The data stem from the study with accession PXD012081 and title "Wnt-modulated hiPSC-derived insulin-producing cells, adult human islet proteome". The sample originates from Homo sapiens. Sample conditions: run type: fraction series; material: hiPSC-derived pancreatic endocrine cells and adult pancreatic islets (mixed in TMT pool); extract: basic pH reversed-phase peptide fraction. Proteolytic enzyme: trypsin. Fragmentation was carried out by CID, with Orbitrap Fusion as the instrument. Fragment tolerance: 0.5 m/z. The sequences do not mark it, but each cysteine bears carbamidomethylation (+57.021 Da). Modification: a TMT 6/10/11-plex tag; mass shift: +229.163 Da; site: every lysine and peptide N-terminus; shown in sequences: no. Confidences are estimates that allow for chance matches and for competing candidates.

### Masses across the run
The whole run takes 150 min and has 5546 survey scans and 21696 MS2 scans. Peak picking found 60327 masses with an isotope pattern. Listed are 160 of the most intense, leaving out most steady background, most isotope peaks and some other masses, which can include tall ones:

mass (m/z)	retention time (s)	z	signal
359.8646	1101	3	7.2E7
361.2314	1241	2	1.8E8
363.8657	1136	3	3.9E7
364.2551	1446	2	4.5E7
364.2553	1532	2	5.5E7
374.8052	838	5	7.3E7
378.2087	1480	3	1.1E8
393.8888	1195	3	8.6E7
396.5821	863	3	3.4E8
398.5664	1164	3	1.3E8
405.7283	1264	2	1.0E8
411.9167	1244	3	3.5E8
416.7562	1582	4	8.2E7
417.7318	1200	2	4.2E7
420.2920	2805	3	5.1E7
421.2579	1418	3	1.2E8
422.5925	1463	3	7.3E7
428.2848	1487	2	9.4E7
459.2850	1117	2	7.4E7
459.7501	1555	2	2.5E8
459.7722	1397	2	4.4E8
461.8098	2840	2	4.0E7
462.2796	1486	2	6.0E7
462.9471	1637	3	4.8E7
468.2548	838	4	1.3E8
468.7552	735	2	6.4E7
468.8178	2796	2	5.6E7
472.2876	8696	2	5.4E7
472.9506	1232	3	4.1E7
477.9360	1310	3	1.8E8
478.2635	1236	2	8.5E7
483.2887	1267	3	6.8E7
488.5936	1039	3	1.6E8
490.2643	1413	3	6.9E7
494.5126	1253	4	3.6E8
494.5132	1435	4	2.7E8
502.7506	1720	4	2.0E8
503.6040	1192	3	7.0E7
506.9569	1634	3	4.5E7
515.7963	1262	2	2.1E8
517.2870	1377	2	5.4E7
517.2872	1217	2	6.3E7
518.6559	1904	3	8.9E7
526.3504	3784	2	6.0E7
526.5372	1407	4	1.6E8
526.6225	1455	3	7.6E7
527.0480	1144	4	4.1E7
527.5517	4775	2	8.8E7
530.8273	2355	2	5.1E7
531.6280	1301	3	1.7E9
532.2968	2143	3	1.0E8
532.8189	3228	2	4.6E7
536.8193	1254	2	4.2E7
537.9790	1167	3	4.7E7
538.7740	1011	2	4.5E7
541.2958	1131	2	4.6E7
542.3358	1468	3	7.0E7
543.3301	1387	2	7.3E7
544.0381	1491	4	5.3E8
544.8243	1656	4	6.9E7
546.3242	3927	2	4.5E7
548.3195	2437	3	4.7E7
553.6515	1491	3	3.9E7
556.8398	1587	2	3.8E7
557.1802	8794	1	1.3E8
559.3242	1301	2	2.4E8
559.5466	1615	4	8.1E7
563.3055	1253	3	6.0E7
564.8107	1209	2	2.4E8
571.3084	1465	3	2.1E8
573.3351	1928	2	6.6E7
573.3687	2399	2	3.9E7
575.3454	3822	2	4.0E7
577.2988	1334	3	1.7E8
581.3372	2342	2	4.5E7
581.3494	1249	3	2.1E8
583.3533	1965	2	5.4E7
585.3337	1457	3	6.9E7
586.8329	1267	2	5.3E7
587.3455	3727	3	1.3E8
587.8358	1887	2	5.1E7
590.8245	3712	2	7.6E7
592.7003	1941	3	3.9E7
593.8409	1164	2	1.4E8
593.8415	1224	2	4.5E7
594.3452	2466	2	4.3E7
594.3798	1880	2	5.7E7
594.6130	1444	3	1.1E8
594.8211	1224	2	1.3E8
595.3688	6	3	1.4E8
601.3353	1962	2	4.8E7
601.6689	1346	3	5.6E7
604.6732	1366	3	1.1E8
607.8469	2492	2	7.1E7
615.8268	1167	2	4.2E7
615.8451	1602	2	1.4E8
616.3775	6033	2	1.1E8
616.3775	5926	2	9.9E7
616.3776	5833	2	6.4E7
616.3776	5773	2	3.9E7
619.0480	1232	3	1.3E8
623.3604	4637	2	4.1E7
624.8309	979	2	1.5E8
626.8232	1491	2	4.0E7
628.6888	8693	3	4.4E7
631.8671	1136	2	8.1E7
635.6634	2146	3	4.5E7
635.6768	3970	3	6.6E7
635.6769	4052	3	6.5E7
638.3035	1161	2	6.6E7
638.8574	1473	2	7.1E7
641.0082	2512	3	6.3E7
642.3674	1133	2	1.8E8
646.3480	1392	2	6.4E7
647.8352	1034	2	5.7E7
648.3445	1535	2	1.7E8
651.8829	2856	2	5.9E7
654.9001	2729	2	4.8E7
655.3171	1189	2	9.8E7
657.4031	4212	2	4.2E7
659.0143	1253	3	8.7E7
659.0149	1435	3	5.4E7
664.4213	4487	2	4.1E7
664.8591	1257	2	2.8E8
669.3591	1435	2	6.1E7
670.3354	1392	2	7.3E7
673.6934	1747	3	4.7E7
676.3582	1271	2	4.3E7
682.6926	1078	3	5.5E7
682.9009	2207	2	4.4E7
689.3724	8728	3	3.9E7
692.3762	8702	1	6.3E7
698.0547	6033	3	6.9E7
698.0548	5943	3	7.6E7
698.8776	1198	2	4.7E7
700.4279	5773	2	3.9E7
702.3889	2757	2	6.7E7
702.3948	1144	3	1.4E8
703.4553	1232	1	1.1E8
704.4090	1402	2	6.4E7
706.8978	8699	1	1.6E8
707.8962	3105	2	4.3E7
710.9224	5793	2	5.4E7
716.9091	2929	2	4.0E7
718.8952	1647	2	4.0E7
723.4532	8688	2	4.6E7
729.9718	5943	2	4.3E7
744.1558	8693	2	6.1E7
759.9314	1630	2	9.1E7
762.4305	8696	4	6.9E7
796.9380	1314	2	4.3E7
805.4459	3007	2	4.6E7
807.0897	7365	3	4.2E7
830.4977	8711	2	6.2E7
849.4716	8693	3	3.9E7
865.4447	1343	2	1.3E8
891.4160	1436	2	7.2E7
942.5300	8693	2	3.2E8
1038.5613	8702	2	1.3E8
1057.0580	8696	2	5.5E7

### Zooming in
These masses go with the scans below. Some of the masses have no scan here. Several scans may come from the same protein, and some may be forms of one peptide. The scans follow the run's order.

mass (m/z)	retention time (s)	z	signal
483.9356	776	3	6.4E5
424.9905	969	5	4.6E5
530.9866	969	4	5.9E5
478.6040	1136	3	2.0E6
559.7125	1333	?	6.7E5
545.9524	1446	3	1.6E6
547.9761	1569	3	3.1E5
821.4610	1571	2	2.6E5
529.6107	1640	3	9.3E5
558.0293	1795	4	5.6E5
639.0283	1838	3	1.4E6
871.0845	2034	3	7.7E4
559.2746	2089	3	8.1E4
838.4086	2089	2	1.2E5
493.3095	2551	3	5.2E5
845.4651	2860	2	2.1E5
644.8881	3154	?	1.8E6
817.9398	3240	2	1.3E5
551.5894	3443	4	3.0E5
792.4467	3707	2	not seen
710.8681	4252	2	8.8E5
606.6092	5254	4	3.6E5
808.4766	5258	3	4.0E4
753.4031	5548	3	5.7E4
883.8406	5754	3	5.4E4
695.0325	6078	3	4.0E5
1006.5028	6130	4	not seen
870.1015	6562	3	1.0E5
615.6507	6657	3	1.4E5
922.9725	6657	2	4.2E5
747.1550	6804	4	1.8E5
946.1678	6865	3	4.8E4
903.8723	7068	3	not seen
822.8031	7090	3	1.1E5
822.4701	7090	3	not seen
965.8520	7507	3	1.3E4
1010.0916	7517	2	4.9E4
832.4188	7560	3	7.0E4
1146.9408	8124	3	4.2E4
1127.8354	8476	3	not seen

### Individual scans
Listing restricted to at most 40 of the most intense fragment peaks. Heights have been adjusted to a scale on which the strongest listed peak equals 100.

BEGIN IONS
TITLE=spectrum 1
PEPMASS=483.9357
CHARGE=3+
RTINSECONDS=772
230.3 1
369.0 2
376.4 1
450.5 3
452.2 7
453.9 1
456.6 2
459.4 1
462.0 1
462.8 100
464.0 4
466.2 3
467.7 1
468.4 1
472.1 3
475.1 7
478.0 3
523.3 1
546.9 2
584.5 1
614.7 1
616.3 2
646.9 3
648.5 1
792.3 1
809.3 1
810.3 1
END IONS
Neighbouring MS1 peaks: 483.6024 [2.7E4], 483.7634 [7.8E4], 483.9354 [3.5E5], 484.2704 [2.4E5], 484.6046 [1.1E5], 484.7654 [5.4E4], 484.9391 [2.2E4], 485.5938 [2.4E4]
Possible sequences:
#1 RSQYYM(ox)K, probable, 90%
Protein: Nuclear cap-binding protein subunit 3 (NCBP3, Q53F19)
Peak labels: 478.0 (precursor-H2O 3+)

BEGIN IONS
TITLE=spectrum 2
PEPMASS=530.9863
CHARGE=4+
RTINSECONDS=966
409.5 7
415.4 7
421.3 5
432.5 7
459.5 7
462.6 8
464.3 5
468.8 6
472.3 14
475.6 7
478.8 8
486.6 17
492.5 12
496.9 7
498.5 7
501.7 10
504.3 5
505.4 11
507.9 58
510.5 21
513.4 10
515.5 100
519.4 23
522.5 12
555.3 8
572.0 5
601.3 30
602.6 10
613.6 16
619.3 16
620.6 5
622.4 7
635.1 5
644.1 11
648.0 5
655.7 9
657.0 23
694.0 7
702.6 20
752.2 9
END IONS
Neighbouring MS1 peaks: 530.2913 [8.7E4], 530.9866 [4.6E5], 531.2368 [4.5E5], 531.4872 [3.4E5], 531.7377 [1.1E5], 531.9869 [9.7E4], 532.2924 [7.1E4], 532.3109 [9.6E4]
Possible sequences:
#1 AYHPHCFTCVM(ox)CHR, confident, 99%
Protein: Lipoma-preferred partner (LPP, Q93052)
Peak labels: 464.3 (b2), 472.3 (y3), 507.9 (y11 3+), 572.0 (b7 2+), 601.3 (b3), 619.3 (y4), 622.4 (b8 2+), 644.1 (y9 2+), 702.6 (b9 2+)

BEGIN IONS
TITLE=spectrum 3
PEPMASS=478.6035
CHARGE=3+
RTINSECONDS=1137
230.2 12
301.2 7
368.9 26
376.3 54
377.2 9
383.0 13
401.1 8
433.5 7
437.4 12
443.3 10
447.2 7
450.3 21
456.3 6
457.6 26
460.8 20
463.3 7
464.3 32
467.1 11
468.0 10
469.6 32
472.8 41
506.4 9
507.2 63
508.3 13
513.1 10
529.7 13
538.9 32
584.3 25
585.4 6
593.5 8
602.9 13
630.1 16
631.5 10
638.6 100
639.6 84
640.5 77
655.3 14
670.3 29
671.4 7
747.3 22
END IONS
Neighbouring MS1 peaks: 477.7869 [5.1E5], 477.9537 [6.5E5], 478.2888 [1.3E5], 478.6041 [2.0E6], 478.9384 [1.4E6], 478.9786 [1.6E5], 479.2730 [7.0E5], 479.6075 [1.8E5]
Possible sequences:
#1 RSQYYMK, confident, 99%
Protein: Nuclear cap-binding protein subunit 3 (NCBP3, Q53F19)
Peak labels: 301.2 (b3 2+), 376.3 (y1), 377.2 (y1 isotope), 383.0 (b4 2+), 456.3 (b2-NH3), 464.3 (b5 2+), 472.8 (precursor-H2O 3+), 507.2 (y2), 508.3 (y2 isotope), 529.7 (b6 2+), 584.3 (b3-NH3), 585.4 (b3-NH3 isotope), 670.3 (y3), 671.4 (y3 isotope)

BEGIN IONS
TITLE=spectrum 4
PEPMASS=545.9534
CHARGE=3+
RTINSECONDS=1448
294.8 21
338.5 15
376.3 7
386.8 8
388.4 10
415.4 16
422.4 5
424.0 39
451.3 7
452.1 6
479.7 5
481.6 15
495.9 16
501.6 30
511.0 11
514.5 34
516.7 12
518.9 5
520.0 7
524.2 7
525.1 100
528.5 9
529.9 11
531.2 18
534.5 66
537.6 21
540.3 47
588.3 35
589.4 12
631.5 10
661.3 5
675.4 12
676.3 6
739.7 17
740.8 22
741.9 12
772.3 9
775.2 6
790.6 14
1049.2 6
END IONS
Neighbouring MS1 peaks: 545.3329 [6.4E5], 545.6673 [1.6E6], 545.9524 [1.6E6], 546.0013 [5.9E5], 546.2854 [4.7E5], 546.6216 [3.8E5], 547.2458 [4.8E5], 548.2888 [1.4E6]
Possible sequences:
#1 SALCNADSPKD, confident, 99%
Protein: Sister chromatid cohesion protein PDS5 homolog A (PDS5A, Q29RF7)
Peak labels: 294.8 (y3 2+), 338.5 (y4 2+), 386.8 (y5-H2O 2+), 388.4 (b2 or b5 2+), 422.4 (y6-H2O 2+), 424.0 (b6 2+), 481.6 (b7 2+), 501.6 (b3), 525.1 (b8 2+), 540.3 (precursor-H2O 3+), 588.3 (y3), 589.4 (y3 isotope), 661.3 (b4), 675.4 (y4), 676.3 (y4 isotope), 790.6 (y5)

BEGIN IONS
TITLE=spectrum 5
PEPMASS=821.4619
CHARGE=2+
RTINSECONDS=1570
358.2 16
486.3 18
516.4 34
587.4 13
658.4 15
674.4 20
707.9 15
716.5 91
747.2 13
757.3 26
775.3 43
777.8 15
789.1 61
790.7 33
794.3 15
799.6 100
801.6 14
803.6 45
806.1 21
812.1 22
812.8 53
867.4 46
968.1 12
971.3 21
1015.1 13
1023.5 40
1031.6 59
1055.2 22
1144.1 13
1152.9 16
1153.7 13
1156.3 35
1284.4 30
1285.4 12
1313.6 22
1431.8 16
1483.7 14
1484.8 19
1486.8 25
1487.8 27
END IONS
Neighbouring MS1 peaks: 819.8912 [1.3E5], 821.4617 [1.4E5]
Possible sequences:
#1 QQTSTPVLTQPGR, confident, 99%
Protein: Rho GTPase-activating protein 21 (ARHGAP21, Q5T5U3)
Peak labels: 358.2 (b1), 486.3 (b2), 587.4 (b3), 674.4 (b4), 747.2 (a5), 757.3 (b5-H2O), 775.3 (b5), 867.4 (y8), 971.3 (b7), 1055.2 (y10), 1156.3 (y11), 1284.4 (y12), 1285.4 (y12 isotope), 1313.6 (b10)

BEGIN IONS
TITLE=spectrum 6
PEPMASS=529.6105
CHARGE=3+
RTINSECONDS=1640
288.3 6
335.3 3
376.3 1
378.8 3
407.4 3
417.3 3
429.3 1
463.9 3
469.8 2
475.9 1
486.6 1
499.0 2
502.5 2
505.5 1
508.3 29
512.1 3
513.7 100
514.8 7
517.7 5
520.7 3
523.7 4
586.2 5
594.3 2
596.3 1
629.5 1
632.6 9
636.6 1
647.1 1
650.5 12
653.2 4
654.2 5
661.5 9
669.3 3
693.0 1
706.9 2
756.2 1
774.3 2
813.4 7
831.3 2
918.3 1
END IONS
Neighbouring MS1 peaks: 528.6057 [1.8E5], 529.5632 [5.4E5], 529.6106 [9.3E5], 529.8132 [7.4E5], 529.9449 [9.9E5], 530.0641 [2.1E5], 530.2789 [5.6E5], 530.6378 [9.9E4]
Possible sequences:
#1 QATMLGSHDELR, confident, 99%
Protein: DNA-directed RNA polymerase I subunit RPA1 (POLR1A, O95602)
Peak labels: 288.3 (y2), 335.3 (y5 2+), 378.8 (y6 2+), 417.3 (y3), 463.9 (y8 2+), 650.5 (b10 2+), 661.5 (b4), 669.3 (y5), 813.4 (y7)

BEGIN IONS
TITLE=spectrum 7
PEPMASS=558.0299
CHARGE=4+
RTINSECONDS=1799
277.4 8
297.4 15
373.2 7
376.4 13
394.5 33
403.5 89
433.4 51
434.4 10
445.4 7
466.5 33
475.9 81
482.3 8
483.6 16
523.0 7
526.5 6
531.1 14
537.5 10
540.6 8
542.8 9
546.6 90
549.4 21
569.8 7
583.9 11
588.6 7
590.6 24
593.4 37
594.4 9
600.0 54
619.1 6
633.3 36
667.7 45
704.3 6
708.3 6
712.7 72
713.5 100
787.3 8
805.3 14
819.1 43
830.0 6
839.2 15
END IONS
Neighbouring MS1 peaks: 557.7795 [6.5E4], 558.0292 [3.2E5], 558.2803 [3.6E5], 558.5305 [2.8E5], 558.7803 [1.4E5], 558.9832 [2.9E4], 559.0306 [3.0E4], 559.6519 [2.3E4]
Possible sequences:
#1 DHAPDRPFVCPDCGK, confident, 99%
Protein: DNA-binding protein REPIN1 (REPIN1, Q9BWE0)
Peak labels: 277.4 (b3 2+), 297.4 (y3 2+), 376.4 (y1), 403.5 (y5 2+), 433.4 (y2), 434.4 (y2 isotope), 475.9 (b10 3+), 482.3 (b2), 546.6 (b12 3+), 593.4 (y3), 594.4 (y3 isotope), 600.0 (b13 3+), 633.3 (b9 2+), 708.3 (y4), 712.7 (b10 2+), 787.3 (y5-H2O), 805.3 (y5), 819.1 (b12 2+), 830.0 (y12-H2O 2+), 839.2 (y12 2+)

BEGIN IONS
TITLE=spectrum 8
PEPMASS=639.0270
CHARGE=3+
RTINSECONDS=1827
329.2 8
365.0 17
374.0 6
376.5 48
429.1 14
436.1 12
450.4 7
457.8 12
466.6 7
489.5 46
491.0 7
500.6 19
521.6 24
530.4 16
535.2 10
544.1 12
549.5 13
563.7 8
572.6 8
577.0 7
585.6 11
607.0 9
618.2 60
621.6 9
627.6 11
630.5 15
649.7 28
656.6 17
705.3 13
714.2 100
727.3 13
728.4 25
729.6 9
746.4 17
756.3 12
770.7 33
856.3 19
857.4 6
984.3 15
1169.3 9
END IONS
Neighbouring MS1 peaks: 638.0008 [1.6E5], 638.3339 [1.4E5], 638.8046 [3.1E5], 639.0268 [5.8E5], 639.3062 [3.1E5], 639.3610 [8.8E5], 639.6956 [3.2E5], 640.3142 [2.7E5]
Possible sequences:
#1 VQAQAEQGQQELK, confident, 99%
Protein: Kinesin-like protein KIFC1 (KIFC1, Q9BW19)
Peak labels: 329.2 (b1), 374.0 (y4 2+), 376.5 (y1), 429.1 (b6 2+ or a2), 466.6 (y6 2+), 489.5 (y2), 521.6 (b8 2+ or y7-H2O 2+), 530.4 (y7 2+), 585.6 (b9 2+), 618.2 (y3), 630.5 (y9 2+), 649.7 (b10 2+), 714.2 (b11 2+), 727.3 (b5), 728.4 (y4-H2O), 729.6 (y4-H2O isotope), 746.4 (y4), 770.7 (b12 2+), 856.3 (b6), 984.3 (b7)

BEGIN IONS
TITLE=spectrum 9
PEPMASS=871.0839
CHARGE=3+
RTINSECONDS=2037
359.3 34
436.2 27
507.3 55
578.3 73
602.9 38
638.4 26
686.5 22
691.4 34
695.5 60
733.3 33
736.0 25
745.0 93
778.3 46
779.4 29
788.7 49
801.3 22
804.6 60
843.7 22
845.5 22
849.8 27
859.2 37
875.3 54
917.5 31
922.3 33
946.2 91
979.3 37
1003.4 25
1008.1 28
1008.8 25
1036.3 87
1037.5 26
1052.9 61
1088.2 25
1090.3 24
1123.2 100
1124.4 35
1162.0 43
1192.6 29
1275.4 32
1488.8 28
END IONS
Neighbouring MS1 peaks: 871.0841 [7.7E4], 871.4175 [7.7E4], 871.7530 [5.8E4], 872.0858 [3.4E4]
Possible sequences:
#1 EPGGYAAAGSGGAGGVSGGGSSLAAM(ox)GGR, confident, 99%
Protein: Transcription factor GATA-6 (GATA6, Q92908)
Peak labels: 359.3 (b1), 436.2 (y4), 507.3 (y5), 578.3 (y6), 602.9 (b12 2+ or y14-H2O 2+), 638.4 (b13 2+), 686.5 (b15-H2O 2+), 691.4 (y7), 695.5 (b15 2+), 733.3 (b5), 736.0 (b16-H2O 2+), 745.0 (b16 2+), 778.3 (y8), 779.4 (y8 isotope), 788.7 (b17 2+), 804.6 (y20 2+ or b6), 845.5 (b19 2+), 875.3 (b7), 917.5 (b21 2+), 922.3 (y10), 946.2 (b8), 979.3 (y11), 1003.4 (b9), 1008.8 (b23-H2O 2+ or b23-NH3 2+), 1036.3 (y12), 1037.5 (y12 isotope), 1052.9 (b24 2+), 1088.2 (b25 2+), 1090.3 (b10), 1123.2 (y13), 1124.4 (y13 isotope), 1162.0 (b26 2+), 1275.4 (b13), 1488.8 (b16)

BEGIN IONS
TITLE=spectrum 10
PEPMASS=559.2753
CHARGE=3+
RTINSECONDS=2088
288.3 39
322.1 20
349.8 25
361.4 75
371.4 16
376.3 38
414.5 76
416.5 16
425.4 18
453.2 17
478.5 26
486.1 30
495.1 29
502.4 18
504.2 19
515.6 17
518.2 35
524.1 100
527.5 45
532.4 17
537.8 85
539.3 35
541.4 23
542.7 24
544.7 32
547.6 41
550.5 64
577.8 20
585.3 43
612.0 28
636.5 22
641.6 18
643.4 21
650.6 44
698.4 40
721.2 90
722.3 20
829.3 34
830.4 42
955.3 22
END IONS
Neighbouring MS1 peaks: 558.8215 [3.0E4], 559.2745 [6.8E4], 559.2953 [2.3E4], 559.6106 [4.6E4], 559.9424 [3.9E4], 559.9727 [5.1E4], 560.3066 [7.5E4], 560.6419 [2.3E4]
Possible sequences:
#1 NIQLEQPCECR, probable, 90%
Protein: Heparan-sulfate 6-O-sulfotransferase 2 (HS6ST2, Q96MM7)
Peak labels: 349.8 (b4 2+), 361.4 (y5 2+), 414.5 (b5 2+), 425.4 (y6 2+), 478.5 (b6 2+), 585.3 (b3), 698.4 (b4), 721.2 (y5), 722.3 (y5 isotope)

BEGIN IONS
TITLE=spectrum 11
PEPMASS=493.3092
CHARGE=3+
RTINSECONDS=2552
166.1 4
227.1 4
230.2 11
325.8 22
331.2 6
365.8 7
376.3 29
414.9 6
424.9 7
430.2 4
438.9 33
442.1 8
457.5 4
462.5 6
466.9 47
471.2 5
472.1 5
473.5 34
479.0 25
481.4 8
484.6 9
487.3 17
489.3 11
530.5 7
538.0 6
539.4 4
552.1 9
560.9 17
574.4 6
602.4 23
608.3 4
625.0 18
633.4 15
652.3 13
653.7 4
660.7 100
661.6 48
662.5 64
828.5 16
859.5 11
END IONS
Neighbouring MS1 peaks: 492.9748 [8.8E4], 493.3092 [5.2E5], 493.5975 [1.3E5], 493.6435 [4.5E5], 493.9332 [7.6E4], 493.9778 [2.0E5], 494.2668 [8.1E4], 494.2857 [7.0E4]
Possible sequences:
#1 TYRPELIK, confident, 99%
Protein: D-aminoacyl-tRNA deacylase 1 (DTD1, Q8TEA8)
Peak labels: 325.8 (b3 2+), 331.2 (b1), 376.3 (y1), 414.9 (y5 2+), 438.9 (b5 2+), 489.3 (y2), 552.1 (b7 2+), 574.4 (y7 2+), 602.4 (y3), 633.4 (b3-NH3), 828.5 (y5), 859.5 (b5-NH3)

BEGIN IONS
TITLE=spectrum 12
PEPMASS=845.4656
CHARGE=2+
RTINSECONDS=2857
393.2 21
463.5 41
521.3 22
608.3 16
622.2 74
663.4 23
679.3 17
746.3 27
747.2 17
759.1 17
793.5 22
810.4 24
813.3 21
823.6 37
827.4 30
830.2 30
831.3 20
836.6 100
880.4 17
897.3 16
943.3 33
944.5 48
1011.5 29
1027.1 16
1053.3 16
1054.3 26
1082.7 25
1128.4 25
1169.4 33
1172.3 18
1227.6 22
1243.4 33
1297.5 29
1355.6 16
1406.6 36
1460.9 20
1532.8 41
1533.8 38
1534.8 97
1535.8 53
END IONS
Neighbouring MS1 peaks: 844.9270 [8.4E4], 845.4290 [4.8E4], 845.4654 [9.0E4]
Possible sequences:
#1 YQSANSFTVSK, confident, 99%
Protein: Cysteine-rich secretory protein LCCL domain-containing 1 (CRISPLD1, Q9H336)
Peak labels: 393.2 (b1), 463.5 (y2), 521.3 (b2), 608.3 (b3), 663.4 (y4), 679.3 (b4), 793.5 (b5 or y5-NH3), 810.4 (y5), 836.6 (precursor-H2O 2+), 880.4 (b6), 897.3 (y6), 1011.5 (y7), 1082.7 (y8), 1128.4 (b8), 1169.4 (y9), 1227.6 (b9), 1297.5 (y10 or b10-NH3)

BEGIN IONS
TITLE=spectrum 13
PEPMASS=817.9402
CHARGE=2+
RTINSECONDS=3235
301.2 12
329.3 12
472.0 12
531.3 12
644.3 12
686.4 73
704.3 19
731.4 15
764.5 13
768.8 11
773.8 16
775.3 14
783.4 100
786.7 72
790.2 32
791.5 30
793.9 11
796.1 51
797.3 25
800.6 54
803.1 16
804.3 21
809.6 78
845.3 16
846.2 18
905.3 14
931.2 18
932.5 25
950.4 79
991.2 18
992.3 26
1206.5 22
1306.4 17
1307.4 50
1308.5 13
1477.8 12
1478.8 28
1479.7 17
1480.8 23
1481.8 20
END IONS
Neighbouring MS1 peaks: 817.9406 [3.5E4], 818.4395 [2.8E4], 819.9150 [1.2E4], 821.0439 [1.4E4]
Possible sequences:
#1 VTTLSNPMAASASR, probable, 90%
Protein: Isoform 4 of Myotubularin-related protein 5 (SBF1, O95248-4) (or a close relative)
Peak labels: 301.2 (a1), 329.3 (b1), 531.3 (b3), 644.3 (b4), 731.4 (b5), 790.2 (y8), 845.3 (b6), 991.2 (y10), 1306.4 (y13)

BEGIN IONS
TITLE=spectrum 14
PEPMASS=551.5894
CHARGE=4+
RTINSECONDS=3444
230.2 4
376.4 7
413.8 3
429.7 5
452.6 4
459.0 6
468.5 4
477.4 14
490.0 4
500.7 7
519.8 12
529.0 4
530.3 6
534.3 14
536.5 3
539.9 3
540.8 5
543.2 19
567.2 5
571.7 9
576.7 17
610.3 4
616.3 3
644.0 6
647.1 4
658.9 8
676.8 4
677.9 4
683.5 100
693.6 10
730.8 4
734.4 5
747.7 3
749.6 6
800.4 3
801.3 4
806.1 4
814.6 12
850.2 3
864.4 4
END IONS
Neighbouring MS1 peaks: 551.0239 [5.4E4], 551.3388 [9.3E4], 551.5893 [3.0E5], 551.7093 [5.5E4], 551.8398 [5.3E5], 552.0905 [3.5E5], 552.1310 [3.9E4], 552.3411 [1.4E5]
Possible sequences:
#1 KGVCVRPFPGAVTK, confident, 98%
Protein: Fibrillin-2 (FBN2, P35556)
Peak labels: 376.4 (y1), 477.4 (y2), 519.8 (b10 3+), 576.7 (b12 3+ or y3), 814.6 (b11 2+)

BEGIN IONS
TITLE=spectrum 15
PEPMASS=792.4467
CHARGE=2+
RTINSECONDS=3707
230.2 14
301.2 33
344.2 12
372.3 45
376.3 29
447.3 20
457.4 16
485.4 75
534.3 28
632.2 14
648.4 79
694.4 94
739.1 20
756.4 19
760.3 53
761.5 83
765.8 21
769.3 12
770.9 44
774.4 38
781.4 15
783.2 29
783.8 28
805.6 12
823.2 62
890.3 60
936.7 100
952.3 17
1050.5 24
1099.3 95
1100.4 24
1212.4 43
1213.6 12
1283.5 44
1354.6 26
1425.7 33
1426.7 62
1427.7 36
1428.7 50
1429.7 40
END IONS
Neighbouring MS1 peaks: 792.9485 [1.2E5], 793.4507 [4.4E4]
Possible sequences:
#1 AALYLECSAK, confident, 99%
Protein: Rho-related GTP-binding protein RhoF (RHOF, Q9HBH0)
Peak labels: 301.2 (b1), 344.2 (a2), 372.3 (b2), 376.3 (y1), 447.3 (y2), 457.4 (a3), 485.4 (b3), 534.3 (y3), 648.4 (b4), 694.4 (y4), 761.5 (b5), 783.2 (precursor-H2O 2+), 823.2 (y5), 890.3 (b6), 936.7 (y6), 1050.5 (b7), 1099.3 (y7), 1100.4 (y7 isotope), 1212.4 (y8), 1283.5 (y9)

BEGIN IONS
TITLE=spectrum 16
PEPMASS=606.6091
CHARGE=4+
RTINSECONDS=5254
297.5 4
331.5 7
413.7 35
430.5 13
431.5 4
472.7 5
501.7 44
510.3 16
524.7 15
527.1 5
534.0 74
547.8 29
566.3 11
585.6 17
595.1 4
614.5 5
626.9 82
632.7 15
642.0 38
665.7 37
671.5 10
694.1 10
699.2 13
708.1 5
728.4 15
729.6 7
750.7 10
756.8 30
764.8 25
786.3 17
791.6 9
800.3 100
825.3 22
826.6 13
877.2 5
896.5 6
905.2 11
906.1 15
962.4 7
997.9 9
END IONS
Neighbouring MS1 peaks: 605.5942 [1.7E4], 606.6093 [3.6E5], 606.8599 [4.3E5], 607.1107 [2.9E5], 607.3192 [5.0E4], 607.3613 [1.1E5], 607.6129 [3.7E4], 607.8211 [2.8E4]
Possible sequences:
#1 DSDKRPSLGLAPGGLAVVGR, confident, 99%
Protein: Protein Wiz (WIZ, O95785)
Peak labels: 331.5 (y3), 413.7 (y9 2+), 430.5 (y4), 431.5 (y4 isotope), 501.7 (y5 or y16-H2O 3+), 510.3 (b10 3+), 534.0 (y12 2+), 566.3 (b12 3+), 614.5 (y6), 642.0 (b15 3+), 665.7 (b16 3+), 671.5 (y7), 694.1 (y19 3+), 708.1 (b9 2+), 728.4 (y8), 729.6 (y8 isotope), 750.7 (b19 3+), 764.8 (b10 2+), 800.3 (b11 2+), 877.2 (b13 2+), 962.4 (b15 2+), 997.9 (b16 2+)

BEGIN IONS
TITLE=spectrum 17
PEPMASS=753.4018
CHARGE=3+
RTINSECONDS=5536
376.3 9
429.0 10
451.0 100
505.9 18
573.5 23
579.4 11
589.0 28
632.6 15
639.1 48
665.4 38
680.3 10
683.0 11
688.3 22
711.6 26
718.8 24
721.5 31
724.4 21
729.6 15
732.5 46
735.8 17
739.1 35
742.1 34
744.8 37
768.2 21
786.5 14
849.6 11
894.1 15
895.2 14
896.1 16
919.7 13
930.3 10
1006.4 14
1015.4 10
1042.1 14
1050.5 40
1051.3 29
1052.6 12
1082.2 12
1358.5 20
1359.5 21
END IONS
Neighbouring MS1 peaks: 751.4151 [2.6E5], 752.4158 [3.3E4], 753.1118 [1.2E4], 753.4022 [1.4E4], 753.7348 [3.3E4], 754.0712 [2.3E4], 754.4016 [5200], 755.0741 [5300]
Possible sequences:
#1 KTPDFESTGLYSAMPR, confident, 99%
Protein: Glycine amidinotransferase, mitochondrial (GATM, P50440)
Peak labels: 451.0 (b4 2+), 589.0 (b6 2+), 632.6 (b7 2+), 683.0 (b8 2+), 688.3 (b2), 711.6 (b9 2+), 724.4 (y6), 768.2 (b10 2+ or b3-NH3), 849.6 (b11 2+), 894.1 (y8), 1082.2 (y10), 1358.5 (y12), 1359.5 (y12 isotope)

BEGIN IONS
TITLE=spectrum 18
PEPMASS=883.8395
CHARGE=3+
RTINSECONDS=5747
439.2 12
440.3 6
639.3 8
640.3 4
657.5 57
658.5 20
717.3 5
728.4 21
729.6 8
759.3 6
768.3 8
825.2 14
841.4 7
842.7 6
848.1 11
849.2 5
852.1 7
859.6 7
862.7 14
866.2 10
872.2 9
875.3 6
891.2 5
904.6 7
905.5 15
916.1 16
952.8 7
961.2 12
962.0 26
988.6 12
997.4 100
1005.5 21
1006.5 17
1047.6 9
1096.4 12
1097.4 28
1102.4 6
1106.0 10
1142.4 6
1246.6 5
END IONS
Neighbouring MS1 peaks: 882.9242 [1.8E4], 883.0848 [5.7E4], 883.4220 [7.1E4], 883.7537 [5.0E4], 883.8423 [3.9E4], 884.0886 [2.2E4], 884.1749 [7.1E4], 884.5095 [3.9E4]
Possible sequences:
#1 KIISNASCTTNCLAPLAK, probable, 90%
Protein: Glyceraldehyde-3-phosphate dehydrogenase (GAPDH, P04406)
Peak labels: 657.5 (y4), 658.5 (y4 isotope), 717.3 (b9 2+), 728.4 (y5), 729.6 (y5 isotope), 768.3 (b10 2+), 825.2 (b11 2+), 841.4 (y6), 905.5 (b12 2+), 997.4 (b14 2+), 1102.4 (b16 2+)

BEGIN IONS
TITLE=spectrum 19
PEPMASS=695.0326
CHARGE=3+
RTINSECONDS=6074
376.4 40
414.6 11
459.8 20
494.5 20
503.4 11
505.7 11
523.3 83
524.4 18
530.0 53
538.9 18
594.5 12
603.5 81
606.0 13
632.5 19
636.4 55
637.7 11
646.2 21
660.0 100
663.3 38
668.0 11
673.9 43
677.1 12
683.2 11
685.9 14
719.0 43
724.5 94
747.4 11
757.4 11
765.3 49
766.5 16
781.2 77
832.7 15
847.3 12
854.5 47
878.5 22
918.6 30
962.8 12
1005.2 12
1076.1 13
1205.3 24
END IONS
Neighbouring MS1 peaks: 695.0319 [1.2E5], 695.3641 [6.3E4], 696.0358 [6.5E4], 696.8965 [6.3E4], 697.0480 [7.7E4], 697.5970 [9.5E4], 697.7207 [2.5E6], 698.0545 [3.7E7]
Possible sequences:
#1 GTVEACASAEIEIM(ox)K, confident, 99%
Protein: Insulin-like growth factor 2 mRNA-binding protein 2 (IGF2BP2, Q9Y6M1)
Peak labels: 376.4 (y1), 459.8 (b7 2+), 494.5 (b8-H2O 2+), 503.4 (b8 2+), 523.3 (y2), 524.4 (y2 isotope), 530.0 (b9-H2O 2+), 538.9 (b9 2+), 594.5 (b10-H2O 2+), 603.5 (b10 2+), 636.4 (y3), 660.0 (b11 2+), 724.5 (b12 2+), 747.4 (y4-H2O), 765.3 (y4), 781.2 (b13 2+), 847.3 (b6), 854.5 (b14 2+), 878.5 (y5), 918.6 (b7)

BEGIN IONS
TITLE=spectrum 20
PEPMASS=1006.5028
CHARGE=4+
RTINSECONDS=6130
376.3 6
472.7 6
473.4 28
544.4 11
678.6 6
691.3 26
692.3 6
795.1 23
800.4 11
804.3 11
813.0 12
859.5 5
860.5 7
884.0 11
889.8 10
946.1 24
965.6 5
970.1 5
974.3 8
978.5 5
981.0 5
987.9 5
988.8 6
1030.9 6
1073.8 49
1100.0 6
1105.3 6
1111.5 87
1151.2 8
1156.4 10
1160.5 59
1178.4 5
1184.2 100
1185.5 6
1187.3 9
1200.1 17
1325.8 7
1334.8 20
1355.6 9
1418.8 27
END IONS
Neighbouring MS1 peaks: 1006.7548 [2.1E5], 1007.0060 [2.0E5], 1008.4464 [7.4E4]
Possible sequences:
#1 VEDATEREEEGDEGGQTHLSPTAPAPSAQLFAPK, probable, 90%
Protein: Isoform 4 of Myotubularin-related protein 5 (SBF1, O95248-4) (or a close relative)
Peak labels: 376.3 (y1), 473.4 (y2), 544.4 (y3), 691.3 (y4), 692.3 (y4 isotope), 800.4 (b20 3+), 804.3 (y5), 813.0 (y14 2+), 946.1 (b25 3+), 978.5 (b26 3+), 981.0 (b16 2+), 1073.8 (b29 3+), 1100.0 (b18 2+), 1111.5 (b30 3+), 1151.2 (y31 3+), 1156.4 (b19 2+), 1160.5 (b31 3+), 1184.2 (b32 3+), 1187.3 (y9), 1200.1 (b20 2+), 1334.8 (b23 2+), 1355.6 (y11), 1418.8 (b25 2+)

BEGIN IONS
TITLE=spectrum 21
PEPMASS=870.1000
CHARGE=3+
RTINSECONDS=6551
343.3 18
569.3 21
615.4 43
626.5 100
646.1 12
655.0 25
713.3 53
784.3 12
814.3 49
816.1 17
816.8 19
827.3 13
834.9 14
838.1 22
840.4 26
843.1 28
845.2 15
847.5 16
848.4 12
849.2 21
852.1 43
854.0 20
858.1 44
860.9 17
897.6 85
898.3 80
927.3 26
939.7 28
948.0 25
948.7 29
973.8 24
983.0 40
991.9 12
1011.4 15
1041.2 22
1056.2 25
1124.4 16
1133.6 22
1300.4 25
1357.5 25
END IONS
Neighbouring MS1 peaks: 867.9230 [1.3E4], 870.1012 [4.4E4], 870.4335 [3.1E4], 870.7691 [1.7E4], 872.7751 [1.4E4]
Possible sequences:
#1 AQWPQSEDEGPLNLTSGPEPAR, confident, 99%
Protein: Protein Wiz (WIZ, O95785)
Peak labels: 343.3 (y3), 569.3 (y5), 615.4 (b3), 626.5 (y12 2+), 655.0 (y13 2+), 713.3 (y7), 784.3 (b12 2+), 814.3 (y8), 840.4 (b5), 897.6 (b14 2+), 927.3 (y9 or b6), 948.7 (y18 2+ or b15 2+), 983.0 (b16-H2O 2+), 991.9 (b16 2+), 1011.4 (b17-H2O 2+), 1041.2 (y10), 1056.2 (b7), 1124.4 (b19-H2O 2+), 1133.6 (b19 2+), 1300.4 (b9), 1357.5 (b10)

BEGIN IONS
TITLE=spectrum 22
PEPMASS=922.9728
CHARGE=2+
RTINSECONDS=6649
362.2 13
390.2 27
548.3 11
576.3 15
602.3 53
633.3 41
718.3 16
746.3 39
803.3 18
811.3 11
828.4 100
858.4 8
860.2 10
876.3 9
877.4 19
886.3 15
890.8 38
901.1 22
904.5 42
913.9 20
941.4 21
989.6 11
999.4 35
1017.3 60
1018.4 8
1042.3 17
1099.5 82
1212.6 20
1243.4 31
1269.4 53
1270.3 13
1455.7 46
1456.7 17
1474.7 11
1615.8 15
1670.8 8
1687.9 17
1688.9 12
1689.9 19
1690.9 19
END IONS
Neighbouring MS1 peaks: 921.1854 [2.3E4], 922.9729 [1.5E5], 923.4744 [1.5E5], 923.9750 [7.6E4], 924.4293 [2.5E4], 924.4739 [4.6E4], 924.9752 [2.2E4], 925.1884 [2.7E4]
Possible sequences:
#1 CWGIGTIPEACPVR, confident, 99%
Protein: Fibrillin-2 (FBN2, P35556)
Peak labels: 362.2 (a1), 390.2 (b1), 548.3 (a2), 576.3 (b2), 602.3 (y5), 633.3 (b3), 718.3 (a4), 746.3 (b4), 803.3 (b5), 811.3 (y7-NH3), 828.4 (y7), 886.3 (b6-H2O), 904.5 (b6), 913.9 (precursor-H2O 2+), 941.4 (y8), 999.4 (b7-H2O), 1042.3 (y9), 1099.5 (y10), 1212.6 (y11), 1269.4 (y12), 1270.3 (y12 isotope), 1455.7 (y13), 1456.7 (y13 isotope), 1474.7 (b11), 1670.8 (b13)

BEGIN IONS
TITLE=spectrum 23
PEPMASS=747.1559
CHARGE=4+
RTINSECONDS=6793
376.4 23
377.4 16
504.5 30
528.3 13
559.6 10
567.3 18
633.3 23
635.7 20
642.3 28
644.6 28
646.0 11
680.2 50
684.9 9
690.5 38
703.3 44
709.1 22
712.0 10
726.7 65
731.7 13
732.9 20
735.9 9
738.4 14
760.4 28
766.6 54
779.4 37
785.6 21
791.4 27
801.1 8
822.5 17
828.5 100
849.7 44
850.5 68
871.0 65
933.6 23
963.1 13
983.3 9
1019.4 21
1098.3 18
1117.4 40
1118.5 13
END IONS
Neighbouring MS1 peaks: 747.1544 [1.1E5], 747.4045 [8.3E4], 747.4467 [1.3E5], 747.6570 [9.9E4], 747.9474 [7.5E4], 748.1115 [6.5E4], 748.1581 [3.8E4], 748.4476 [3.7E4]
Possible sequences:
#1 RENFCNIHVSLVPQLSATGEQK, probable, 90%
Protein: CTP synthase 2 (CTPS2, Q9NRF8)
Peak labels: 376.4 (y1), 504.5 (y2), 567.3 (b12 3+), 633.3 (y3), 644.6 (y10 2+), 684.9 (y11-H2O 2+), 690.5 (y4), 709.1 (b16 3+), 791.4 (y5), 828.5 (b20 3+), 871.0 (b21 3+), 1019.4 (b15 2+), 1098.3 (b17 2+)

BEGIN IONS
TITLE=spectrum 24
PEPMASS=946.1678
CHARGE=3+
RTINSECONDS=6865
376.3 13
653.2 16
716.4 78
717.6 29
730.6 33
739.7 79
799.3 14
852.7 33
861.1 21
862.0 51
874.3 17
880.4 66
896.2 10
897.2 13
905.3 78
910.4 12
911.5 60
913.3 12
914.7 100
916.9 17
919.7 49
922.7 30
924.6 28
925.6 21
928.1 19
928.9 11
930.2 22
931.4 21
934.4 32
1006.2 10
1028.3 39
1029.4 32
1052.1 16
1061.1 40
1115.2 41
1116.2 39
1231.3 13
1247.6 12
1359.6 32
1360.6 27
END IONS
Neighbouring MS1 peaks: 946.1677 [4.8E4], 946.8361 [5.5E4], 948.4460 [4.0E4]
Possible sequences:
#1 NPGTTVSAASPFPQGSFSGTPGSVK, probable, 90%
Protein: Protein AF-10 (MLLT10, P55197)
Peak labels: 376.3 (y1), 716.4 (y5), 717.6 (y5 isotope), 739.7 (y13 2+), 799.3 (b6), 861.1 (y15 2+), 874.3 (y7), 905.3 (y16 2+), 1028.3 (b9), 1029.4 (b9 isotope), 1052.1 (b20-H2O 2+), 1061.1 (b20 2+), 1115.2 (b10), 1231.3 (b24 2+), 1247.6 (y24 2+), 1359.6 (b12), 1360.6 (b12 isotope)

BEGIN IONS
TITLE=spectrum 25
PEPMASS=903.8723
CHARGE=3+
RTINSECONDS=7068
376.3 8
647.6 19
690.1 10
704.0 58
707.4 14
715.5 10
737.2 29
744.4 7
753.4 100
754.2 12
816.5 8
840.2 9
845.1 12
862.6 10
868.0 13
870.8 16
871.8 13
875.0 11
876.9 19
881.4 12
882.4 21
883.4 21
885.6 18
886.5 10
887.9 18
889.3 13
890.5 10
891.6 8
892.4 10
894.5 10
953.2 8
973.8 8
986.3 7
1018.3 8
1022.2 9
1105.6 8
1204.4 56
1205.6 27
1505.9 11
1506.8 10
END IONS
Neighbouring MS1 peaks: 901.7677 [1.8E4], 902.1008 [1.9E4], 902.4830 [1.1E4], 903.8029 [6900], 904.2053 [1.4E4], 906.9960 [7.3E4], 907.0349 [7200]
Possible sequences:
#1 KQPEPSPALVPSLTVTTEK, probable, 90%
Protein: Protein AF-10 (MLLT10, P55197)
Peak labels: 376.3 (y1), 647.6 (b8 2+), 704.0 (b9 2+), 707.4 (y4), 715.5 (b2), 753.4 (b10 2+), 890.5 (y6-NH3), 1204.4 (y9), 1505.9 (b10), 1506.8 (b10 isotope)

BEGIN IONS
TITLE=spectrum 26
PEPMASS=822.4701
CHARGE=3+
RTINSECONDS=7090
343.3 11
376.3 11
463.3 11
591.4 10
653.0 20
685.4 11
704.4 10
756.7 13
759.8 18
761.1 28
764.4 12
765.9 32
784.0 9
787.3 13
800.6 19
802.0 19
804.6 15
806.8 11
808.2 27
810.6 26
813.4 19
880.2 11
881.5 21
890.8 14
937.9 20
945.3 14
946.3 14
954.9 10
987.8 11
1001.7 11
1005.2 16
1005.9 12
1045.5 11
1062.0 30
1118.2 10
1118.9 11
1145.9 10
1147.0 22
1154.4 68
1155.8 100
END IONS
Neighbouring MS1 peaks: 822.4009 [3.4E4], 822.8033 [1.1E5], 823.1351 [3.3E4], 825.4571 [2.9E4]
Possible sequences:
#1 LLTQMESEKENLQSK, confident, 99%
Protein: Centromere protein F (CENPF, P49454)
Peak labels: 343.3 (b1), 376.3 (y1), 463.3 (y2), 591.4 (y3), 653.0 (y7 2+), 685.4 (b4), 704.4 (y4), 759.8 (b9 2+), 761.1 (y9 2+), 800.6 (y5-H2O), 881.5 (b11 2+), 890.8 (y11 2+), 937.9 (b12 2+), 954.9 (y12 2+), 1005.9 (y13 2+), 1045.5 (b14 2+), 1062.0 (y14 2+)

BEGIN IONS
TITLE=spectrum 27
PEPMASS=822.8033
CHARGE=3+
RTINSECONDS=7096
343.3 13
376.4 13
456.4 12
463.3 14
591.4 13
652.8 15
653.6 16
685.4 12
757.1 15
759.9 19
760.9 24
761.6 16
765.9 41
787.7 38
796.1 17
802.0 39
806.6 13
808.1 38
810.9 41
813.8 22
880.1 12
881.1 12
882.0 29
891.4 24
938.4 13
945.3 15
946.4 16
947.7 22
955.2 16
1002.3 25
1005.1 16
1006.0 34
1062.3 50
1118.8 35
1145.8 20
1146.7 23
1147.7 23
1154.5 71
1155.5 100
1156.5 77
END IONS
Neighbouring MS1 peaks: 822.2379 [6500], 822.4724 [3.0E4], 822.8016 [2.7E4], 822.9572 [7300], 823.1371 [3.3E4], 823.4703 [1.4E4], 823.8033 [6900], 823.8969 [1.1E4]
Possible sequences:
#1 LLTQMESEKENLQSK with an M+1 precursor, confident, 98%
Protein: Centromere protein F (CENPF, P49454)
Peak labels: 343.3 (b1), 376.4 (y1), 456.4 (b2), 463.3 (y2), 591.4 (y3), 652.8 (y7 2+), 685.4 (b4), 759.9 (b9 2+), 760.9 (y9 2+), 891.4 (y11 2+), 938.4 (b12 2+), 945.3 (b6), 947.7 (y6), 955.2 (y12 2+), 1002.3 (b13 2+), 1006.0 (y13 2+), 1062.3 (y14 2+)

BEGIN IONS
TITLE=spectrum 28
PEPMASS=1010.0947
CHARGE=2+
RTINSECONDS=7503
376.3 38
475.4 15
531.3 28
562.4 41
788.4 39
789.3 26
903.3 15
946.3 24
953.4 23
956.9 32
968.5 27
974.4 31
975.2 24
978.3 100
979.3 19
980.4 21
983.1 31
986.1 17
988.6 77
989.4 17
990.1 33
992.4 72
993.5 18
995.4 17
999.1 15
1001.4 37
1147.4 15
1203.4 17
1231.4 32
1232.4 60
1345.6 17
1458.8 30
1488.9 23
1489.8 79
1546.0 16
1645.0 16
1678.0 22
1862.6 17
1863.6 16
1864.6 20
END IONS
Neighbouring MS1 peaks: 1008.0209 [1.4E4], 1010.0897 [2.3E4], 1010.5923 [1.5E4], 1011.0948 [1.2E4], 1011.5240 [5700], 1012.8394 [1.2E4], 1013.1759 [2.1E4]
Possible sequences:
#1 LSTPSTGGSVDIISVK, probable, 90%
Protein: Nucleosome-remodeling factor subunit BPTF (BPTF, Q12830)
Peak labels: 376.3 (y1), 475.4 (y2), 531.3 (b3), 562.4 (y3), 788.4 (y5 or a6), 1001.4 (precursor-H2O 2+), 1488.9 (y13)

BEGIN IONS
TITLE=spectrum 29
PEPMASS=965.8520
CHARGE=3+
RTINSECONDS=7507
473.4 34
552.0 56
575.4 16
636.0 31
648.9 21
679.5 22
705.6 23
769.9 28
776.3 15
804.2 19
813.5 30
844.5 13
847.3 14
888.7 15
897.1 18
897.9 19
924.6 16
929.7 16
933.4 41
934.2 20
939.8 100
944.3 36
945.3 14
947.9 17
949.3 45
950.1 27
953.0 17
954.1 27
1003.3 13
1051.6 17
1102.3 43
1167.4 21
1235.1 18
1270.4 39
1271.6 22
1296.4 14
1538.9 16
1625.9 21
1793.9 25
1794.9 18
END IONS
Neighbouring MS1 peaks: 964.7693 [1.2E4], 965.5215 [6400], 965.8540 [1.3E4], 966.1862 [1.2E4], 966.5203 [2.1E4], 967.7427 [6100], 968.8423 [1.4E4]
Possible sequences:
#1 IQNDGPVTIELESPAPGTATSDPK, probable, 90%
Protein: D-aminoacyl-tRNA deacylase 1 (DTD1, Q8TEA8)
Peak labels: 473.4 (y2), 552.0 (y9 2+), 636.0 (y11 2+), 648.9 (b10 2+), 679.5 (y12 2+), 769.9 (b12 2+), 776.3 (y5), 813.5 (b13 2+), 847.3 (y6), 888.7 (b15-H2O 2+), 897.9 (b15 2+), 1051.6 (b19-H2O 2+), 1102.3 (y9), 1167.4 (b9), 1270.4 (y11), 1271.6 (y11 isotope), 1296.4 (b10), 1538.9 (b12), 1625.9 (b13), 1793.9 (b15), 1794.9 (b15 isotope)

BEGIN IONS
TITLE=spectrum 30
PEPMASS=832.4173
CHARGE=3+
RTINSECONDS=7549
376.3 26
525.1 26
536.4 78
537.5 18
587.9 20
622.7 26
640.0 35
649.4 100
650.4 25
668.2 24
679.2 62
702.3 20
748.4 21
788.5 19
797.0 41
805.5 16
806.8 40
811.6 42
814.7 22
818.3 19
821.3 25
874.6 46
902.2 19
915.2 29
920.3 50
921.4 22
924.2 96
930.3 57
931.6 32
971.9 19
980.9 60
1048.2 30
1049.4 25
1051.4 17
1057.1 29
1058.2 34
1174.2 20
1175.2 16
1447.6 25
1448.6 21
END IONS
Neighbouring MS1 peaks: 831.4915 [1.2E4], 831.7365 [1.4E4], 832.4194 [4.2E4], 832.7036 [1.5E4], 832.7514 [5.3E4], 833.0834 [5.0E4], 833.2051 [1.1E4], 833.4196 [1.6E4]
Possible sequences:
#1 QACIDIDECIQN(deam)GVLCK, probable, 95%
Protein: Fibrillin-2 (FBN2, P35556)
Peak labels: 376.3 (y1), 525.1 (y7 2+), 536.4 (y2), 537.5 (y2 isotope), 587.9 (b8 2+), 649.4 (y3), 650.4 (y3 isotope), 668.2 (b9 2+), 702.3 (b4), 748.4 (y4), 788.5 (b11 2+), 805.5 (y5), 874.6 (b13 2+), 915.2 (b14-H2O 2+), 920.3 (y6), 921.4 (y6 isotope), 924.2 (b14 2+), 930.3 (b6), 980.9 (b15 2+), 1051.4 (b16-H2O 2+), 1447.6 (b10), 1448.6 (b10 isotope)

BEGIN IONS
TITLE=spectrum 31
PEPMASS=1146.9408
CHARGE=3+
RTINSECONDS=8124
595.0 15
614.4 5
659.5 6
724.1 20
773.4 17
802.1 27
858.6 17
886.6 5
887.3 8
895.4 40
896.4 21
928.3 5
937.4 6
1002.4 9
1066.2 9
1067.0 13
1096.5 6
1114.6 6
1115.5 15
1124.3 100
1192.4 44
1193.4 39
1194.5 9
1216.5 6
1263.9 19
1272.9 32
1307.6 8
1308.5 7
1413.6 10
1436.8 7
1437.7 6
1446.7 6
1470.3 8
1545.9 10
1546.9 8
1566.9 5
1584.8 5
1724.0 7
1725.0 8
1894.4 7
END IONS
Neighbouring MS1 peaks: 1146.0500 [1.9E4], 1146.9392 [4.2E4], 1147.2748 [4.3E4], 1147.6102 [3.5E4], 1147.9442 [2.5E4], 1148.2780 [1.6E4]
Possible sequences:
#1 KTQEQDEEVGLGTEEDPSLPALLTQPR, confident, 99%
Protein: DNA-directed RNA polymerase I subunit RPA1 (POLR1A, O95602)
Peak labels: 595.0 (b6 2+), 614.4 (y5), 659.5 (b7 2+), 724.1 (b8 2+), 773.4 (b9 2+), 802.1 (b10 2+), 858.6 (b11 2+), 887.3 (b12 2+), 895.4 (y8), 896.4 (y8 isotope), 937.4 (b13 2+), 1002.4 (b14 2+), 1067.0 (b15 2+), 1115.5 (b16-NH3 2+ or b16-H2O 2+), 1124.3 (b16 2+), 1192.4 (y11), 1193.4 (y11 isotope), 1216.5 (b18 2+), 1263.9 (b19-H2O 2+ or b19-NH3 2+), 1272.9 (b19 2+), 1307.6 (y12), 1308.5 (y12 isotope), 1413.6 (b22 2+), 1436.8 (y13), 1437.7 (y13 isotope), 1446.7 (b8), 1470.3 (b23 2+), 1545.9 (b9), 1546.9 (b9 isotope), 1724.0 (y16), 1725.0 (y16 isotope)

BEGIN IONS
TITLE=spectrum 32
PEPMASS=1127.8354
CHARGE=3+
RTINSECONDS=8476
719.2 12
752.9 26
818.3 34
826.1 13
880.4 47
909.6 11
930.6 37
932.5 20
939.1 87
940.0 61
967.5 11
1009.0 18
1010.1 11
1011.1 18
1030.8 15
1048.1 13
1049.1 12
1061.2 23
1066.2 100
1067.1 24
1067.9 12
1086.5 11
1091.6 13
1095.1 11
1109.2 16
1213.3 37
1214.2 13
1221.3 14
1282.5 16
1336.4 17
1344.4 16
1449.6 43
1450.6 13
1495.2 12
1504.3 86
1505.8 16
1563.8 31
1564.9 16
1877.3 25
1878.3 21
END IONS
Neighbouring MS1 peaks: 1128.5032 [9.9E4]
Possible sequences:
#1 TCIDVNECDLNSNICMFGECENTK, confident, 99%
Protein: Fibrillin-2 (FBN2, P35556)
Peak labels: 719.2 (b4), 752.9 (y10 2+), 818.3 (b5), 826.1 (b12 2+), 880.4 (y5), 909.6 (y13 2+), 930.6 (b14-H2O 2+), 932.5 (b6), 939.1 (b14 2+), 1061.2 (b7), 1066.2 (y7), 1067.1 (y7 isotope), 1213.3 (y8), 1214.2 (y8 isotope), 1221.3 (b8), 1282.5 (y19 2+), 1336.4 (b9), 1344.4 (y9), 1449.6 (b10), 1450.6 (b10 isotope), 1504.3 (y10), 1563.8 (b11), 1564.9 (b11 isotope)

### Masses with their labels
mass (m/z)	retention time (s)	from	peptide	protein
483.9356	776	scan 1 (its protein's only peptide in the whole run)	RSQYYM(ox)K	NCBP3 (rests on one peptide)
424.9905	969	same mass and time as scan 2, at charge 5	AYHPHCFTCVM(ox)CHR	LPP
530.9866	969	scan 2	AYHPHCFTCVM(ox)CHR	LPP
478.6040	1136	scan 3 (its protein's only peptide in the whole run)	RSQYYMK	NCBP3 (rests on one peptide)
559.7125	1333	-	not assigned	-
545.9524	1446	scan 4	SALCNADSPKD	PDS5A
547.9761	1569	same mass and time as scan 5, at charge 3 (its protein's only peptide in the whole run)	QQTSTPVLTQPGR	ARHGAP21 (rests on one peptide)
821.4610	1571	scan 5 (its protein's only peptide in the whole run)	QQTSTPVLTQPGR	ARHGAP21 (rests on one peptide)
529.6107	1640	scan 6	QATMLGSHDELR	POLR1A
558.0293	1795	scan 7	DHAPDRPFVCPDCGK	REPIN1
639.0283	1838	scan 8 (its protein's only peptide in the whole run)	VQAQAEQGQQELK	KIFC1 (rests on one peptide)
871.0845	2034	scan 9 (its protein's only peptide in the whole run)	EPGGYAAAGSGGAGGVSGGGSSLAAM(ox)GGR	GATA6 (rests on one peptide)
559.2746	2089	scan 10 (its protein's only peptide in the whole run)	NIQLEQPCECR	HS6ST2 (rests on one peptide)
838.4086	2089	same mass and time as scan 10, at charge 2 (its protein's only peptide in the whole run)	NIQLEQPCECR	HS6ST2 (rests on one peptide)
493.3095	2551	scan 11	TYRPELIK	DTD1
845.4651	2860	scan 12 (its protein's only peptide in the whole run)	YQSANSFTVSK	CRISPLD1 (rests on one peptide)
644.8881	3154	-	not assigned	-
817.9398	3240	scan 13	VTTLSNPMAASASR	SBF1 (or a close relative)
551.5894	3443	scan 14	KGVCVRPFPGAVTK	FBN2
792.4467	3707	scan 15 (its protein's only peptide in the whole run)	AALYLECSAK	RHOF (rests on one peptide)
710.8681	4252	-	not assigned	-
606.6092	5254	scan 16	DSDKRPSLGLAPGGLAVVGR	WIZ
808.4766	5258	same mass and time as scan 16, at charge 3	DSDKRPSLGLAPGGLAVVGR	WIZ
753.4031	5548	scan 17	KTPDFESTGLYSAMPR	GATM
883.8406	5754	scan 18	KIISNASCTTNCLAPLAK	GAPDH
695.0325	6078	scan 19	GTVEACASAEIEIM(ox)K	IGF2BP2
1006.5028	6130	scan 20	VEDATEREEEGDEGGQTHLSPTAPAPSAQLFAPK	SBF1 (or a close relative)
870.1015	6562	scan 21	AQWPQSEDEGPLNLTSGPEPAR	WIZ
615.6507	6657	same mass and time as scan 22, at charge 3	CWGIGTIPEACPVR	FBN2
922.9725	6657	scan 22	CWGIGTIPEACPVR	FBN2
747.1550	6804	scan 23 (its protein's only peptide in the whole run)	RENFCNIHVSLVPQLSATGEQK	CTPS2 (rests on one peptide)
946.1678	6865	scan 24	NPGTTVSAASPFPQGSFSGTPGSVK	MLLT10
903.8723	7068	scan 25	KQPEPSPALVPSLTVTTEK	MLLT10
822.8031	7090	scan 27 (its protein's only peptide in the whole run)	LLTQMESEKENLQSK with an M+1 precursor	CENPF (rests on one peptide)
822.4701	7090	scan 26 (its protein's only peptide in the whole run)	LLTQMESEKENLQSK	CENPF (rests on one peptide)
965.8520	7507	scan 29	IQNDGPVTIELESPAPGTATSDPK	DTD1
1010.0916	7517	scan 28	LSTPSTGGSVDIISVK	BPTF
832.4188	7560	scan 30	QACIDIDECIQN(deam)GVLCK	FBN2
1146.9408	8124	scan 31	KTQEQDEEVGLGTEEDPSLPALLTQPR	POLR1A
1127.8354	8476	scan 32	TCIDVNECDLNSNICMFGECENTK	FBN2

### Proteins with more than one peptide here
- Scans 6 and 31: 2 peptides of DNA-directed RNA polymerase I subunit RPA1 (POLR1A, O95602). These scans cover residues 1458-1484 and 1683-1694 of its 1720 residues.
- Scans 11 and 29: 2 peptides of D-aminoacyl-tRNA deacylase 1 (DTD1, Q8TEA8). These scans cover residues 116-123 and 135-158 of its 209 residues.
- Scans 13 and 20: 2 peptides of Isoform 4 of Myotubularin-related protein 5 (SBF1, O95248-4). These scans cover residues 99-132 and 1284-1297 of its 1894 residues. Each could also come from a close relative.
- Scans 14, 22, 30 and 32: 4 peptides of Fibrillin-2 (FBN2, P35556). These scans cover residues 395-408, 571-587, 712-725 and 1322-1345 of its 2912 residues.
- Scans 16 and 21: 2 peptides of Protein Wiz (WIZ, O95785). These scans cover residues 1020-1041 and 1474-1493 of its 1651 residues.
- Scans 24 and 25: 2 peptides of Protein AF-10 (MLLT10, P55197). These scans cover residues 247-265 and 337-361 of its 1068 residues.